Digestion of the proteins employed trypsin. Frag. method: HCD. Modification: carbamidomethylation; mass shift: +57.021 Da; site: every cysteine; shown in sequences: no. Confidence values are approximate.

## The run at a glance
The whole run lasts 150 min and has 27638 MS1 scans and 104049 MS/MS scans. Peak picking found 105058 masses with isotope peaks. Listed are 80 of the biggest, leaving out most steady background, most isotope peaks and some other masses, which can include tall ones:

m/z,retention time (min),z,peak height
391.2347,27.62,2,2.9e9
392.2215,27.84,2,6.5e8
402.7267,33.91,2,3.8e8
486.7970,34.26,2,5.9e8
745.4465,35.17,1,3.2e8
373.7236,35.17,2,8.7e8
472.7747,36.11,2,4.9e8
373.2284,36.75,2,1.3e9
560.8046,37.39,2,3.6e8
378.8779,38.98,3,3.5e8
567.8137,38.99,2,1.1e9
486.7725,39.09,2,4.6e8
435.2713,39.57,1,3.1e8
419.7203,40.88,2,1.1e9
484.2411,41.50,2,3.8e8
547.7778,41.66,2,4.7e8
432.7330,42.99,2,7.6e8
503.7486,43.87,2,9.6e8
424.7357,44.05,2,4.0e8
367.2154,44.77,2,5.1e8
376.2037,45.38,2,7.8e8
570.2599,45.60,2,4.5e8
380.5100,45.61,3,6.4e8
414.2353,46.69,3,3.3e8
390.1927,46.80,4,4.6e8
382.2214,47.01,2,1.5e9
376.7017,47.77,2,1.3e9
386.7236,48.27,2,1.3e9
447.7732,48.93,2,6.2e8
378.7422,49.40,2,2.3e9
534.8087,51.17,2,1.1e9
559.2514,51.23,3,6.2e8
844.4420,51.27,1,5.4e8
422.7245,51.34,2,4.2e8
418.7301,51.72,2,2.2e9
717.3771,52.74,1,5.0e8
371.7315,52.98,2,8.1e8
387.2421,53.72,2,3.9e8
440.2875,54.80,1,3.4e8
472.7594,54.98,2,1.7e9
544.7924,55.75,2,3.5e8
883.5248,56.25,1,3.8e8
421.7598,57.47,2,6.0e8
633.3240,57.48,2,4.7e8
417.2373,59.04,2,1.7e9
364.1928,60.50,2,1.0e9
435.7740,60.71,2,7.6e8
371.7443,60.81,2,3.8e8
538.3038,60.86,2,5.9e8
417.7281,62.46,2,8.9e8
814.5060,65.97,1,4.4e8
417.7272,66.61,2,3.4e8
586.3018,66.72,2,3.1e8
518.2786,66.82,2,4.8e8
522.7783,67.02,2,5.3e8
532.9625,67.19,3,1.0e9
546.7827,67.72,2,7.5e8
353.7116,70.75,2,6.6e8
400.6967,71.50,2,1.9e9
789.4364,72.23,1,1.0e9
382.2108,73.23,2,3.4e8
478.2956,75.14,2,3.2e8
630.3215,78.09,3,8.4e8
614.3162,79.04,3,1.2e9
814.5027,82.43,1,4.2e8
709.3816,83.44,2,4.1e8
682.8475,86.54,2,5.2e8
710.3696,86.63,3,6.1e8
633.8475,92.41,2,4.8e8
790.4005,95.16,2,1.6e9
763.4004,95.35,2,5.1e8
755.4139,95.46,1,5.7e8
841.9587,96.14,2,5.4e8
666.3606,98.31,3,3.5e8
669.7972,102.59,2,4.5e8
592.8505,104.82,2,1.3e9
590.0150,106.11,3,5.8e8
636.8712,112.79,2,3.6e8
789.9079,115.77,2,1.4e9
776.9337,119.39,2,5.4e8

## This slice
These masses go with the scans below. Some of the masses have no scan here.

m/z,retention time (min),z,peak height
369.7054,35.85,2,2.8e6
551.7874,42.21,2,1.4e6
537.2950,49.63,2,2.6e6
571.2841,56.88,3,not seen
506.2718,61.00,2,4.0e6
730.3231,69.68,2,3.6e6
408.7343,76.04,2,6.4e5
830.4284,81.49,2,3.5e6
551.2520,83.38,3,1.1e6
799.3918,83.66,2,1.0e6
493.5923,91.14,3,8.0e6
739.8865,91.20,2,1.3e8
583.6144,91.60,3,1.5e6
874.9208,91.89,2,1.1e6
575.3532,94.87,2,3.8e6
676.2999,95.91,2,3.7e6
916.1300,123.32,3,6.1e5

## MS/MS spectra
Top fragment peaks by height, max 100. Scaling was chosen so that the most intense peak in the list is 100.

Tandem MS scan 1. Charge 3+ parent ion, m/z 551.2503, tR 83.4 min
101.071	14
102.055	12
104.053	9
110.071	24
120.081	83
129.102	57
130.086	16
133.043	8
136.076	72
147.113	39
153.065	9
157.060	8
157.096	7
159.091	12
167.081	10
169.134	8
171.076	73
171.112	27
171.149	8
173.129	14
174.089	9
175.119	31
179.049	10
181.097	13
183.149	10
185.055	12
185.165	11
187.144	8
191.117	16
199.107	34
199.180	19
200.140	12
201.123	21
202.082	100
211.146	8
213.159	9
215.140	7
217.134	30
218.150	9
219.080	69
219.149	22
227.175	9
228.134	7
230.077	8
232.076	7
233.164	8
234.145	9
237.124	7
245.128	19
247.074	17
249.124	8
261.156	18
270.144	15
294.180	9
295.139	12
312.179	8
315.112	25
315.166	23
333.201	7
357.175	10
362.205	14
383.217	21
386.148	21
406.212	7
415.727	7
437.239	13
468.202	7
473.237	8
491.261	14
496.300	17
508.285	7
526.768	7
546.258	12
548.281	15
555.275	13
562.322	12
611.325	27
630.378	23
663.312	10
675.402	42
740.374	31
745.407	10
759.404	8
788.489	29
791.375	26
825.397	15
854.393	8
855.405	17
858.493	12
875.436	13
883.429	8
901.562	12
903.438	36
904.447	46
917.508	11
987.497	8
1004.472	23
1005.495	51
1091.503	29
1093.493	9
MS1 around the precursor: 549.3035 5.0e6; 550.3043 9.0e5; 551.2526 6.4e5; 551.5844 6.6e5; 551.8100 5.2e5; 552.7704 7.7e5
Ranking:
* DMSNLSTYEDLAHR (confidence 99%)
Fragment assignments: E immonium 102.055; M immonium 104.053; H immonium 110.071; Y immonium 136.076; y1 175.119; a2 219.080; b2 247.074; y2 312.179; int SNL 315.166; y3 383.217; y4 496.300; y9²⁺ 546.258; y5 611.325; y6 740.374; y7 903.438; y8 1004.472; y9 1091.503

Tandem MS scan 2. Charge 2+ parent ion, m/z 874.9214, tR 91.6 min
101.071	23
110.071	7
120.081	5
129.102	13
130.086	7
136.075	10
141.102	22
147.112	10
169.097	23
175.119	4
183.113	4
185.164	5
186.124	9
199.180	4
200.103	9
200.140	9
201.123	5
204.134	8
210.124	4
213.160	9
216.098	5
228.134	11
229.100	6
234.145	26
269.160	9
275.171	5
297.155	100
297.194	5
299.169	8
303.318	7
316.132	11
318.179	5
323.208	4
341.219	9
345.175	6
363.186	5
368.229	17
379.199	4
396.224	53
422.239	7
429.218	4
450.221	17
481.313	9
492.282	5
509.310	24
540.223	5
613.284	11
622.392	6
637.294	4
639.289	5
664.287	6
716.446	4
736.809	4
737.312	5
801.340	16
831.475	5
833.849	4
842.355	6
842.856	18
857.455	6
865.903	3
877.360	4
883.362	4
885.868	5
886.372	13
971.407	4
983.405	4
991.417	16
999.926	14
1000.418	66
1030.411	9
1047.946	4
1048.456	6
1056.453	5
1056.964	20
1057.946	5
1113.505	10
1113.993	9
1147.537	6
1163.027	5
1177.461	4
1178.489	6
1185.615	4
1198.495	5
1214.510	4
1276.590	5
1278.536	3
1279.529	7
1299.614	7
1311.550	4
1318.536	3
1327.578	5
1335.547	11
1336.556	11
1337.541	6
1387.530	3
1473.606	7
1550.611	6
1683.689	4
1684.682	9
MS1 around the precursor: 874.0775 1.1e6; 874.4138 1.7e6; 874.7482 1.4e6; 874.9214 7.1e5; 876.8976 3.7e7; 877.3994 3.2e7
Ranking:
* NTGSIEHTMENIFAGK (confidence 90%)
Fragment assignments: H immonium 110.071; F immonium 120.081; y1-H2O 129.102; y1-NH3 130.086; y1 147.112; y2-H2O 186.124; y2 204.134; b2 216.098; y3 275.171; y4 422.239; precursor-H2O²⁺ 865.903; b9 971.407; y10 1147.537; b11 1214.510; y11 1276.590; b12 1327.578

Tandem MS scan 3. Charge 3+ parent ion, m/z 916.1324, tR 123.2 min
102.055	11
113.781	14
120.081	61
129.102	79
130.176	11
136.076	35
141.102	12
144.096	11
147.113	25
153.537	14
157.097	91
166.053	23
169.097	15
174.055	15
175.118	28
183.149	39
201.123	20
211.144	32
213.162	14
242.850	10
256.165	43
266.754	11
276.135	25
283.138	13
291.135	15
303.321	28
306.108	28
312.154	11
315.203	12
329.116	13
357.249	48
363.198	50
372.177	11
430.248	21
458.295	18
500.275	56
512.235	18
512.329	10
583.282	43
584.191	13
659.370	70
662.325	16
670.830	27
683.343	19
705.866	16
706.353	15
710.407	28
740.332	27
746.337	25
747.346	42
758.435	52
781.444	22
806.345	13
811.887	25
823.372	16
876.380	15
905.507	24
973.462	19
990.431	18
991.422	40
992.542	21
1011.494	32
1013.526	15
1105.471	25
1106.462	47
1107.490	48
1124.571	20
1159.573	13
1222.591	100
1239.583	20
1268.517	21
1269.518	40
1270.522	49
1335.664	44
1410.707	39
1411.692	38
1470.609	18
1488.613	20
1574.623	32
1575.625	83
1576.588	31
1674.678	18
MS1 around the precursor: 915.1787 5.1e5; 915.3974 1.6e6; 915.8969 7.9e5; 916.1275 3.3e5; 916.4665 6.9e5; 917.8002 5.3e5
Ranking:
* KEELPIADDLDTAIDDSFVSNTPIK (confidence 99%)
Fragment assignments: E immonium 102.055; F immonium 120.081; y1-H2O 129.102; y1 147.113; y3 357.249; int EEL 372.177; y4 458.295; b4 500.275; int PIADD 512.235; y6 659.370; b12-NH3²⁺ 662.325; b12²⁺ 670.830; b13²⁺ 706.353; b6 710.407; y7 758.435; b7 781.444; y15²⁺ 811.887; y8 905.507; y9 992.542; b9 1011.494; b10 1124.571; y11 1222.591; y12 1335.664; b13 1411.692

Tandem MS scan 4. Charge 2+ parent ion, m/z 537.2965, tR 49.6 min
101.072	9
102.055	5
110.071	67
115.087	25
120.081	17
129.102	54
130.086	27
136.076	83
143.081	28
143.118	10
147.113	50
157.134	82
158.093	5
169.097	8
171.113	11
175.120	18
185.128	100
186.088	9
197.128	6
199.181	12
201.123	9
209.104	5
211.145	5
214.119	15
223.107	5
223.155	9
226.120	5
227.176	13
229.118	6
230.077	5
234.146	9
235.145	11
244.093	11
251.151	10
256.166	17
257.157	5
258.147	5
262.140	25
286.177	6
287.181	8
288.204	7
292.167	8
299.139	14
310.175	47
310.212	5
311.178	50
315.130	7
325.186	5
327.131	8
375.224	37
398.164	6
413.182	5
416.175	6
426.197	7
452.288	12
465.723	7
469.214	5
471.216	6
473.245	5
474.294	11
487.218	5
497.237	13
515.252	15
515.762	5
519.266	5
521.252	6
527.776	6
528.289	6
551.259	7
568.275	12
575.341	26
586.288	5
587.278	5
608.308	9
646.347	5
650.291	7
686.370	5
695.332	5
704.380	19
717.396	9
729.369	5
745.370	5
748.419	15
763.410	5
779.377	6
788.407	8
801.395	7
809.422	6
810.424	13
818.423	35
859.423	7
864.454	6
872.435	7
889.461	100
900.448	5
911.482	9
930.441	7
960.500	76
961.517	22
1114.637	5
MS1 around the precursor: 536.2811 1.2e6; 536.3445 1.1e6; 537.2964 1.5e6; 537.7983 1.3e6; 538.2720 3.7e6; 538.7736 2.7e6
Ranking:
* IAANETVIDK (confidence 99%)
Fragment assignments: E immonium 102.055; y1-H2O 129.102; y1-NH3 130.086; y1 147.113; a2 157.134; b2 185.128; b3 256.166; y2 262.140; int ANE 315.130; y3 375.224; int ANET 416.175; y4 474.294; precursor-H2O²⁺ 528.289; y5 575.341; y6-H2O 686.370; y6 704.380; y7-NH3 801.395; y7 818.423; y8-NH3 872.435; y8 889.461; y9 960.500

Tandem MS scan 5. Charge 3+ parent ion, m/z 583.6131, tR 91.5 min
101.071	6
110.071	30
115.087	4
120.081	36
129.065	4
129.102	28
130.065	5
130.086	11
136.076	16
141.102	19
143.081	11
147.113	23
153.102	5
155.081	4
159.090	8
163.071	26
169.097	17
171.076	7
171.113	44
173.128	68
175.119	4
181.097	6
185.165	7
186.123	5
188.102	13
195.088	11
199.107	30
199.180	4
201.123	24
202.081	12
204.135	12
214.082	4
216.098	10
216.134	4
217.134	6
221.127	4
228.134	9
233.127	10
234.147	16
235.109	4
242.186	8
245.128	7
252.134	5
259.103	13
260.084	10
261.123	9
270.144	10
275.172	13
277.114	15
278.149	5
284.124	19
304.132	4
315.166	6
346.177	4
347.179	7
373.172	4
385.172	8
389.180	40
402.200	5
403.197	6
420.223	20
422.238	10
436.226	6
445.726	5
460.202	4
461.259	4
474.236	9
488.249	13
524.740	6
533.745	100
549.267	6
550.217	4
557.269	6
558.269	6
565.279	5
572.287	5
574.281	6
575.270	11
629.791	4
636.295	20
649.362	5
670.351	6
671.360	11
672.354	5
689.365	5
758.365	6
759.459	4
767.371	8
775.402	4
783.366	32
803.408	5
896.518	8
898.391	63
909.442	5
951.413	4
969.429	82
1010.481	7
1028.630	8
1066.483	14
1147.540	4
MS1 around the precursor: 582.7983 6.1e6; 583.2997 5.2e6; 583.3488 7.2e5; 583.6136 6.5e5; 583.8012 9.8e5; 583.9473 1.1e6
Same neutral mass as scan 2, at another charge and at about the same time. Shared peaks include scan 2's b2, y1, y2, y3, y4 and y10.
Ranking:
* NTGSIEHTMENIFAGK (confidence 95%)
Fragment assignments: H immonium 110.071; F immonium 120.081; y1-H2O 129.102; y1-NH3 130.086; y1 147.113; y2-H2O 186.123; a2 188.102; y2 204.135; b2 216.098; a3 245.128; y3 275.172; y4 422.238; y10-H2O²⁺ 565.279; y10²⁺ 574.281; y11-H2O²⁺ 629.791; y6 649.362; y14-H2O²⁺ 758.365; y14²⁺ 767.371; y8 909.442; y9 1010.481; y10 1147.540

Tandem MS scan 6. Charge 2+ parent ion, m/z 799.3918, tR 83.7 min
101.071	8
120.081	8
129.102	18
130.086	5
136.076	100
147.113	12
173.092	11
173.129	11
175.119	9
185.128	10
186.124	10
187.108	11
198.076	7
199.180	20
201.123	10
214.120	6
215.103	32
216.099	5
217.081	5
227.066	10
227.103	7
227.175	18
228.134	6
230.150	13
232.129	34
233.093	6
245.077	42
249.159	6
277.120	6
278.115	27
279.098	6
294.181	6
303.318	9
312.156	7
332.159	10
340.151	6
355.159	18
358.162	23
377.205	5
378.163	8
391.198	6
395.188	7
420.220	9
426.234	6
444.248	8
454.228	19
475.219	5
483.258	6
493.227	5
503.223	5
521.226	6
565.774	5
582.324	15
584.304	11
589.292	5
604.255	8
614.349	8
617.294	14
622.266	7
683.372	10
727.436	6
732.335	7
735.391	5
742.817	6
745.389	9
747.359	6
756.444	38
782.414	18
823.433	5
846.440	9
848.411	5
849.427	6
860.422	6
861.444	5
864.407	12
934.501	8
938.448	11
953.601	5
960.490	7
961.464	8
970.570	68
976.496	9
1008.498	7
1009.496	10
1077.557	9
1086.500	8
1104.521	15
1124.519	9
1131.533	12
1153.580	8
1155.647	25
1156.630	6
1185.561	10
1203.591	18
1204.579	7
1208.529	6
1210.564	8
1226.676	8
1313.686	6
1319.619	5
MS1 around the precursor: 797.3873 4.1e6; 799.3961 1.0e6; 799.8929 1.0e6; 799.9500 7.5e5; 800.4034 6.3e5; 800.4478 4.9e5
Ranking:
* EDLYTKPEQVYNV (confidence 99%)
Fragment assignments: Q immonium 101.071; Y immonium 136.076; y2-H2O 214.120; y2-NH3 215.103; a2 217.081; b2-H2O 227.066; y2 232.129; b2 245.077; b3-H2O 340.151; int PEQ 355.159; b3 358.162; y3-NH3 378.163; int QVY 391.198; y3 395.188; int PEQV 454.228; int KPEQ 483.258; a4 493.227; b4-H2O 503.223; b4 521.226; b5-H2O 604.255; int PEQVY 617.294; b5 622.266; b12-NH3²⁺ 732.335; y7 848.411; y8 976.496; y9 1077.557; b9-H2O 1086.500; b9 1104.521; b10-H2O 1185.561; b10 1203.591

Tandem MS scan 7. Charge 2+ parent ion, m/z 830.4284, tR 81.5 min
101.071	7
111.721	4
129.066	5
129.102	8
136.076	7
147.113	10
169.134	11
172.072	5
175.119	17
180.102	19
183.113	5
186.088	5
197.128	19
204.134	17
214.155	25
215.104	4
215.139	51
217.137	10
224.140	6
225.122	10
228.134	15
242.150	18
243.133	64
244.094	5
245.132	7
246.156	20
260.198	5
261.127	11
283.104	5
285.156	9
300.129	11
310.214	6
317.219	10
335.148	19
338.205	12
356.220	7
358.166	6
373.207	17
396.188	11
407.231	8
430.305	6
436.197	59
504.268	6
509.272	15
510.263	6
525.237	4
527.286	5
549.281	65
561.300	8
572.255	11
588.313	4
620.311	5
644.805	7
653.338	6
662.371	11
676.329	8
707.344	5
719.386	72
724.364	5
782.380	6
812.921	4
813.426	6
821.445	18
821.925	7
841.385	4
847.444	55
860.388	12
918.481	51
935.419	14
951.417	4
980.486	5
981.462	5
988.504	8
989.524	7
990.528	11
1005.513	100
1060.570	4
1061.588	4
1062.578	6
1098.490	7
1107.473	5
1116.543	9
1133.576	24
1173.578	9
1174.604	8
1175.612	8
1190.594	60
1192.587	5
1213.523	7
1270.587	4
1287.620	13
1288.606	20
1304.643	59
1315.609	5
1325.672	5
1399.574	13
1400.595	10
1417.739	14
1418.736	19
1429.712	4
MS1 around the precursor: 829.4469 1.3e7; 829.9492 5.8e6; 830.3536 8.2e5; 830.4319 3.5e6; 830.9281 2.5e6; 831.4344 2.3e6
Ranking:
* ELLNGQSAQGIITCR (confidence 99%)
Fragment assignments: Q immonium 101.071; int NG 172.072; y1 175.119; int GQ 186.088; a2 215.139; b2-H2O 225.122; int LN 228.134; b2 243.133; int LNG 285.156; int NGQ 300.129; y2 335.148; b3-H2O 338.205; b3 356.220; y3 436.197; b5-H2O 509.272; b5-NH3 510.263; b5 527.286; y4 549.281; y5 662.371; y6 719.386; b7-H2O 724.364; precursor-NH3²⁺ 821.925; y7 847.444; y8 918.481; b10-H2O 980.486; b10-NH3 981.462; y9-NH3 988.504; y9 1005.513; y10-NH3 1116.543; y10 1133.576; y11-NH3 1173.578; y11 1190.594; y12-NH3 1287.620; y12 1304.643; y13 1417.739; y13+i 1418.736

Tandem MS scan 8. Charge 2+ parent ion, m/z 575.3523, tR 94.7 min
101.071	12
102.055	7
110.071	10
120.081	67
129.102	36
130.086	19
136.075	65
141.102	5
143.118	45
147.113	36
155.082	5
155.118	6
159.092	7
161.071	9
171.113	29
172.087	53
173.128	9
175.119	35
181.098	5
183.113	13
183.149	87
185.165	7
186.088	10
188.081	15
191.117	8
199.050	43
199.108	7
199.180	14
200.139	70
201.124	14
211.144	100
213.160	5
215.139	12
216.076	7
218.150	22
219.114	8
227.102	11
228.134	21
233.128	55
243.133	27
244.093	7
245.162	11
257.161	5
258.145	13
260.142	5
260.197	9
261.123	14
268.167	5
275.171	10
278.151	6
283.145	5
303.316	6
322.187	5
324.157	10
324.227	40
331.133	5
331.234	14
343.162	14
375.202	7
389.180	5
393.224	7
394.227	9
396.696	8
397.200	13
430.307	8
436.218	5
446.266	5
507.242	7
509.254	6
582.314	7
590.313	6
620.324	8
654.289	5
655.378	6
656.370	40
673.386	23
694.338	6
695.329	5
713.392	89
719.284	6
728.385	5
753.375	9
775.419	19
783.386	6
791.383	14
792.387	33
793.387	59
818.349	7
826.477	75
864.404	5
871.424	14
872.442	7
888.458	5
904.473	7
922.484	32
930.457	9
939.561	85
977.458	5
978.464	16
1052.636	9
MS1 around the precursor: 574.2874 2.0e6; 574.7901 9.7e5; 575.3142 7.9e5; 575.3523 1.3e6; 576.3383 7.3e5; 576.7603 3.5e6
Ranking:
* PIIIGPGLVDR (confidence 99%)
Fragment assignments: y1 175.119; a2 183.149; b2 211.144; int IGP 268.167; b3 324.227; y6 656.370; y7 713.392; y8 826.477; y9 939.561; y10 1052.636

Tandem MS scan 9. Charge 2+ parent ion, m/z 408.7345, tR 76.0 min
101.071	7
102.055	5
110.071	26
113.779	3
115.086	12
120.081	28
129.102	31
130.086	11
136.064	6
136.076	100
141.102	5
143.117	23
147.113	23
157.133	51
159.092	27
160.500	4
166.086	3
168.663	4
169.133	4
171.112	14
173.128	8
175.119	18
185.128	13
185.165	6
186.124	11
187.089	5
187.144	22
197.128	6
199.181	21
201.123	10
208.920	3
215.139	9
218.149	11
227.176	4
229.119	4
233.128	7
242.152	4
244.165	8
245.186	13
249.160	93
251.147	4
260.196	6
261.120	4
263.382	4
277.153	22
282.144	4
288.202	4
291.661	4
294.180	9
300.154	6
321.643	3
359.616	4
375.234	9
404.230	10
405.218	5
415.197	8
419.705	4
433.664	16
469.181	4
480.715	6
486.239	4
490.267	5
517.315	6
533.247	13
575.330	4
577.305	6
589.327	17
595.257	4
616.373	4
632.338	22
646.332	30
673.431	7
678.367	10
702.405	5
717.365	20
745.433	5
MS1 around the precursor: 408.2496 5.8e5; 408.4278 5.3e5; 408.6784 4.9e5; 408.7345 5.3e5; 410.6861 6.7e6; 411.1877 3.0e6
Ranking:
* ALDIWAK (confidence 99%)
Fragment assignments: y1-H2O 129.102; y1-NH3 130.086; y1 147.113; a2 157.133; W immonium 159.092; b2 185.128; y2-NH3 201.123; y2 218.149; b3-H2O 282.144; b3 300.154; y3 404.230; int DIW 415.197; y4 517.315; y5 632.338; y6 745.433

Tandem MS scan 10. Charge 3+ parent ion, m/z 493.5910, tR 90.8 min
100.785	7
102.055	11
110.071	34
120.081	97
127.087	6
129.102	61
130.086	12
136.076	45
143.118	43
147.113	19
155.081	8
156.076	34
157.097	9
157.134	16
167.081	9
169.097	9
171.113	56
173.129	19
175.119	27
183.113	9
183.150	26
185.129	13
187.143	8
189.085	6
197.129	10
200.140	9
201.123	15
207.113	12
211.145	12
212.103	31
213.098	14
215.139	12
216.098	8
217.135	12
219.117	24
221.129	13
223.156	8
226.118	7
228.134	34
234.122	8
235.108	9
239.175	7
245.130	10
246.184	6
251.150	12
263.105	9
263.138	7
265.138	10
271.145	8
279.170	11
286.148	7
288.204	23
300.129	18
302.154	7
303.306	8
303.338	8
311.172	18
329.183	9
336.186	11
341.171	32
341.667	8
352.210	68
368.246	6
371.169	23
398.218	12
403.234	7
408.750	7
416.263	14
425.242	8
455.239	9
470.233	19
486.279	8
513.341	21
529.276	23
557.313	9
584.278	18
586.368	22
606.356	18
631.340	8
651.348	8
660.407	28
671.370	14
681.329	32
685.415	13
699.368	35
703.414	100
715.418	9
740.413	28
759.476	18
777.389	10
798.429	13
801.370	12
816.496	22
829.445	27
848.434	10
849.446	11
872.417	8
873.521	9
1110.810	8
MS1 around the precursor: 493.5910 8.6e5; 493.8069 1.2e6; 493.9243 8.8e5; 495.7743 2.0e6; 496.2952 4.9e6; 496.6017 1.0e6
Ranking:
* LHFGPFVPNVASGH (confidence 99%)
Fragment assignments: H immonium 110.071; F immonium 120.081; y1 156.076; y2 213.098; int ASG 216.098; b4-H2O²⁺ 219.117; a2 223.156; b2 251.150; y3 300.129; int VPN 311.172; y7²⁺ 341.171; y4 371.169; b3 398.218; b4 455.239; y5 470.233; y6 584.278; y7 681.329; b6 699.368; b7 798.429

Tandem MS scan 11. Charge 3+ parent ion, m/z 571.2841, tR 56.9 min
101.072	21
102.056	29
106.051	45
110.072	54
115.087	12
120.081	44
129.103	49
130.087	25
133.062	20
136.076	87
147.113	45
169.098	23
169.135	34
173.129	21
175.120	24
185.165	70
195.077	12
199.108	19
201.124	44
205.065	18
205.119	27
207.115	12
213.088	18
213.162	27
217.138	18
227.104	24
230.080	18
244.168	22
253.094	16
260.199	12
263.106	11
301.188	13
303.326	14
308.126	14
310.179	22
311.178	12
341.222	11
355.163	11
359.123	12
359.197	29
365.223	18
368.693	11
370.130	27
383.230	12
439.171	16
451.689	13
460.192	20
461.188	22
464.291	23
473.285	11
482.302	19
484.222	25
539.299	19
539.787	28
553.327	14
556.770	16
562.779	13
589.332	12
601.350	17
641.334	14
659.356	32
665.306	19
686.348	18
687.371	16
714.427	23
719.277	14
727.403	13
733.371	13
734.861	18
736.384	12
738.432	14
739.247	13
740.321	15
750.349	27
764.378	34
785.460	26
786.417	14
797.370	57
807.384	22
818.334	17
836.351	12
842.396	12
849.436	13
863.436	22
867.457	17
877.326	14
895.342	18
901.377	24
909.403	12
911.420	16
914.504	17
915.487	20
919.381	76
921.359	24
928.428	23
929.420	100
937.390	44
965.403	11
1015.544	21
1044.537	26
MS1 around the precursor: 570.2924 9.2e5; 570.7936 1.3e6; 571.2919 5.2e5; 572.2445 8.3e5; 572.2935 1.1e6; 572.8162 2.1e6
Ranking: none found

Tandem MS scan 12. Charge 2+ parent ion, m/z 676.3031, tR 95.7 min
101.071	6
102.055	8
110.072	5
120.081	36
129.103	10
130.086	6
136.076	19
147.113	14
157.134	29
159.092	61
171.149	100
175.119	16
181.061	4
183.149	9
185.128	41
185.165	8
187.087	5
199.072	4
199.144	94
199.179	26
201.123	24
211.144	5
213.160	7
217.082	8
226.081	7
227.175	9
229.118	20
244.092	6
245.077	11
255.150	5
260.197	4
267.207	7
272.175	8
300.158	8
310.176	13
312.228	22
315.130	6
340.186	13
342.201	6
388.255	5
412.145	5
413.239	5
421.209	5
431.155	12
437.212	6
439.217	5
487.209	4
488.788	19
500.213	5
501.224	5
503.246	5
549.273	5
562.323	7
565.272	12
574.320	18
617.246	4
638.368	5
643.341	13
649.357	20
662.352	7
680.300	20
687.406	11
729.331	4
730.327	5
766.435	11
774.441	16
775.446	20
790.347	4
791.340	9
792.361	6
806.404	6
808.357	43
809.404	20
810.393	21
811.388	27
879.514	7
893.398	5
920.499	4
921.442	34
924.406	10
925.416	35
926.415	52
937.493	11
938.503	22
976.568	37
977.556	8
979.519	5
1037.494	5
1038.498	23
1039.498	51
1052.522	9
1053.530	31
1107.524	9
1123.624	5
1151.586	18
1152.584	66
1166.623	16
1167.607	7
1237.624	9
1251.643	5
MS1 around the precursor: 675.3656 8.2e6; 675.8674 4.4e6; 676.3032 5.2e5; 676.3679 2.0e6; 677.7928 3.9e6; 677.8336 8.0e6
Ranking:
* DEWLQDQFDR (confidence 99%)
Fragment assignments: Q immonium 101.071; E immonium 102.055; F immonium 120.081; W immonium 159.092; y1 175.119; a2 217.082; b2 245.077; b3 431.155; y3 437.212; y4 565.272; y5 680.300; y6-H2O 790.347; y6 808.357; y7 921.442; y8 1107.524

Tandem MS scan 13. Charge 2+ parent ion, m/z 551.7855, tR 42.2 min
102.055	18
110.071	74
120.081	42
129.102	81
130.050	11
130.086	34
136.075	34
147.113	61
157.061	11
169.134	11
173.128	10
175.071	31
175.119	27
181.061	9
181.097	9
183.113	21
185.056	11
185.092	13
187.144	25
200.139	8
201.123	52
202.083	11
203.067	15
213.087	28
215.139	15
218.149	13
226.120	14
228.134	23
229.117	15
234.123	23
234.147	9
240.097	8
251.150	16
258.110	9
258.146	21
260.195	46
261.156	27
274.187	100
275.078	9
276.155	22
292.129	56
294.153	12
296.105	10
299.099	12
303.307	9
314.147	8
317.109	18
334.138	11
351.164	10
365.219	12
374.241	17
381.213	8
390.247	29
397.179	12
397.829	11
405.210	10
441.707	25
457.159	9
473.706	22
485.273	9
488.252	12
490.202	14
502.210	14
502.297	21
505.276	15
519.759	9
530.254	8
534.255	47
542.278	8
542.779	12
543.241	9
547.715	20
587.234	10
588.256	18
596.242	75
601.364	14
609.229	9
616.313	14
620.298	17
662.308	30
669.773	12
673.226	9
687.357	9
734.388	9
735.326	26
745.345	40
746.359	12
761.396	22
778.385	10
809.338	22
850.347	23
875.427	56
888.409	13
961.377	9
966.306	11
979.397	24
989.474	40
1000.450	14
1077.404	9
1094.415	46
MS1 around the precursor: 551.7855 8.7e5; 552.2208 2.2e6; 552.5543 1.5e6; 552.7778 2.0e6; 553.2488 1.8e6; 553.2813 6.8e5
Ranking:
* INNCVQLNK (confidence 99%)
Fragment assignments: y1-H2O 129.102; y1-NH3 130.086; y1 147.113; a2 200.139; b2 228.134; y2 261.156; y3 374.241; y4-NH3 485.273; b4 502.210; y4 502.297; precursor-H2O²⁺ 542.779; y5 601.364; y6 761.396; y7 875.427; y8 989.474
Further peaks fit a co-eluting peptide: DSNFPDEDDDDSRK [z=3] - b2 203.067; b3 317.109; y3 390.247; y4 505.276; y5 620.298; y6 735.326; y7 850.347; y8 979.397; y9 1094.415

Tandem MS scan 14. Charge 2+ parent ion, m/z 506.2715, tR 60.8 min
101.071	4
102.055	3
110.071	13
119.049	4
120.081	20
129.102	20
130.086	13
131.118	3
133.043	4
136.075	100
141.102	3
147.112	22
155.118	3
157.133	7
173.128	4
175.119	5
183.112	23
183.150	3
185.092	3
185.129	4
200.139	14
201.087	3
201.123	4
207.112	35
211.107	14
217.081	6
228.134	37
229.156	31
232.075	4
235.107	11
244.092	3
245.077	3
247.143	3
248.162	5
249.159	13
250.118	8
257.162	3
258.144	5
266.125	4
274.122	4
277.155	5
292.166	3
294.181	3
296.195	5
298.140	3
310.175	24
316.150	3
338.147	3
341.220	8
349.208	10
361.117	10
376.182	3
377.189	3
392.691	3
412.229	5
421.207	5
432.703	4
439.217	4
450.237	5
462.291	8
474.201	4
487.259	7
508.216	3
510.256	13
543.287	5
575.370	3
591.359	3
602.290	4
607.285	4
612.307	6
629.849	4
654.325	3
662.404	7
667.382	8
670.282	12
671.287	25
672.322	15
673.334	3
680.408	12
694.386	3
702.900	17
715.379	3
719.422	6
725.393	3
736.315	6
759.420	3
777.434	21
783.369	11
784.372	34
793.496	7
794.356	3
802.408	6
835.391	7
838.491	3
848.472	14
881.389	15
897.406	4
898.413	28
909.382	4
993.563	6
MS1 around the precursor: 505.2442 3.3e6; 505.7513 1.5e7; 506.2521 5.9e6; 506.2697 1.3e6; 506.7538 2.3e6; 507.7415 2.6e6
Ranking:
* YADSILTTK (confidence 99%)
Fragment assignments: y1-H2O 129.102; y1-NH3 130.086; Y immonium 136.075; y1 147.112; a2 207.112; b2 235.107; y2 248.162; int DSI-H2O 298.140; int DSI 316.150; y3 349.208; y4 462.291; y5 575.370; y6 662.404; y7-H2O 759.420; y7 777.434; y8 848.472

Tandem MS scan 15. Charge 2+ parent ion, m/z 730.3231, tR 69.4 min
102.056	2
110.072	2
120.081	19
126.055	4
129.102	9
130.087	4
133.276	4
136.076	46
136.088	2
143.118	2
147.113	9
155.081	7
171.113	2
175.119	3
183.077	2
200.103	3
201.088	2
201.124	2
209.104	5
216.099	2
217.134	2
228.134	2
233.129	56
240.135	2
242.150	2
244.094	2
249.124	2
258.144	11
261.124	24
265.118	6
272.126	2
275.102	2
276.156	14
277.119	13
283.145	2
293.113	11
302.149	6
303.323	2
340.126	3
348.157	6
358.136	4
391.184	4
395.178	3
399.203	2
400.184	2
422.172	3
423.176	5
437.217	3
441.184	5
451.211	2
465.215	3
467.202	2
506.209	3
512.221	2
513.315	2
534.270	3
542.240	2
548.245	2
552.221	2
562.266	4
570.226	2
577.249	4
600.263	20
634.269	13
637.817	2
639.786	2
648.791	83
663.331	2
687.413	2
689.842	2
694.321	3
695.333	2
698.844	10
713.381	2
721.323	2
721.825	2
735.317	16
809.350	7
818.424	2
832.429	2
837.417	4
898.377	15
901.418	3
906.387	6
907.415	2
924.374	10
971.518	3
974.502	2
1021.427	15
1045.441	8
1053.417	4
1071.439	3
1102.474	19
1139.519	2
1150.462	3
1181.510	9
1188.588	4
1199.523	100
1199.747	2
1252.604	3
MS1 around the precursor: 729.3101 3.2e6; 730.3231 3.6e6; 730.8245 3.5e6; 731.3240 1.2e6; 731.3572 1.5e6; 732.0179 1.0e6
Ranking:
* YPPGFYTGADDEK (confidence 99%)
Fragment assignments: E immonium 102.056; F immonium 120.081; y1-H2O 129.102; y1-NH3 130.087; Y immonium 136.076; y1 147.113; int PG 155.081; a2 233.129; int GAD 244.094; y2-H2O 258.144; b2 261.124; int YT 265.118; y2 276.156; int PGF 302.149; y3 391.184; int PPGF 399.203; y8-NH3²⁺ 441.184; int PGFY 465.215; y4 506.209; a5 534.270; b5 562.266; y5 577.249; y11²⁺ 600.263; y6 634.269; y12-H2O²⁺ 639.786; y12²⁺ 648.791; precursor-H2O²⁺ 721.323; precursor-H2O²⁺+i 721.825; y7 735.317; y8 898.377; y9 1045.441; y10 1102.474; y11-H2O 1181.510; y11 1199.523

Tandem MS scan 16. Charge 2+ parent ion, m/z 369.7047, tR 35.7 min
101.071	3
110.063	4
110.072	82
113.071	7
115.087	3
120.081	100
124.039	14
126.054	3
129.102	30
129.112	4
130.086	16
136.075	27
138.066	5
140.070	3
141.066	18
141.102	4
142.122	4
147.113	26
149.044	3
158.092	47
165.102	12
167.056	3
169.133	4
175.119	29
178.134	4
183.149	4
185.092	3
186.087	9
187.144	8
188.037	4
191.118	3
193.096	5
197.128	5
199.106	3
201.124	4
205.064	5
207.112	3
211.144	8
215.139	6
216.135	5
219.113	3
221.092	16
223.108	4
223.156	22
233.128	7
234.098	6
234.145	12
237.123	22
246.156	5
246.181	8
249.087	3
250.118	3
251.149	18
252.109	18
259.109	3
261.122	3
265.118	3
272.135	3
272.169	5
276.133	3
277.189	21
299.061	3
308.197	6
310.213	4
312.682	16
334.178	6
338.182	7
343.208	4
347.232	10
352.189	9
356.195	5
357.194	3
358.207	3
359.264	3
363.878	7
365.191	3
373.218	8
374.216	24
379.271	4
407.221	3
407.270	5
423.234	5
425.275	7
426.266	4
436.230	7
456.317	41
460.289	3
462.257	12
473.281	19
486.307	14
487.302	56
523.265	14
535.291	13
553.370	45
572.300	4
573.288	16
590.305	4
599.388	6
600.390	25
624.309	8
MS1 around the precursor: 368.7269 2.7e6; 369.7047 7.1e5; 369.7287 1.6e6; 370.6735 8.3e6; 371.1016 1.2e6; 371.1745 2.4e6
Ranking:
* GGHIQAR (confidence 95%)
Fragment assignments: Q immonium 101.071; H immonium 110.072; R immonium 129.112; y1-NH3 158.092; y1 175.119; b3-H2O 234.098; y2 246.156; b3 252.109; y5²⁺ 312.682; b4 365.191; y3 374.216; int GHIQ 436.230; y4 487.302

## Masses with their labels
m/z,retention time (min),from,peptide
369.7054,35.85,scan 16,GGHIQAR
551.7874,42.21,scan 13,INNCVQLNK
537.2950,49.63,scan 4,IAANETVIDK
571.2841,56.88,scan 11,unknown
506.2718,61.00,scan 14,YADSILTTK
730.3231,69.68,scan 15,YPPGFYTGADDEK
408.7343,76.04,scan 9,ALDIWAK
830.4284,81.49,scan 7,ELLNGQSAQGIITCR
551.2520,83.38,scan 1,DMSNLSTYEDLAHR
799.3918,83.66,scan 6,EDLYTKPEQVYNV
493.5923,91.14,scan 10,LHFGPFVPNVASGH
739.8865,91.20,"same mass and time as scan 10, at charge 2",LHFGPFVPNVASGH
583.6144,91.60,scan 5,NTGSIEHTMENIFAGK
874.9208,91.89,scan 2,NTGSIEHTMENIFAGK
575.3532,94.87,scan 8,PIIIGPGLVDR
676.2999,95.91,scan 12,DEWLQDQFDR
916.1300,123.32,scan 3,KEELPIADDLDTAIDDSFVSNTPIK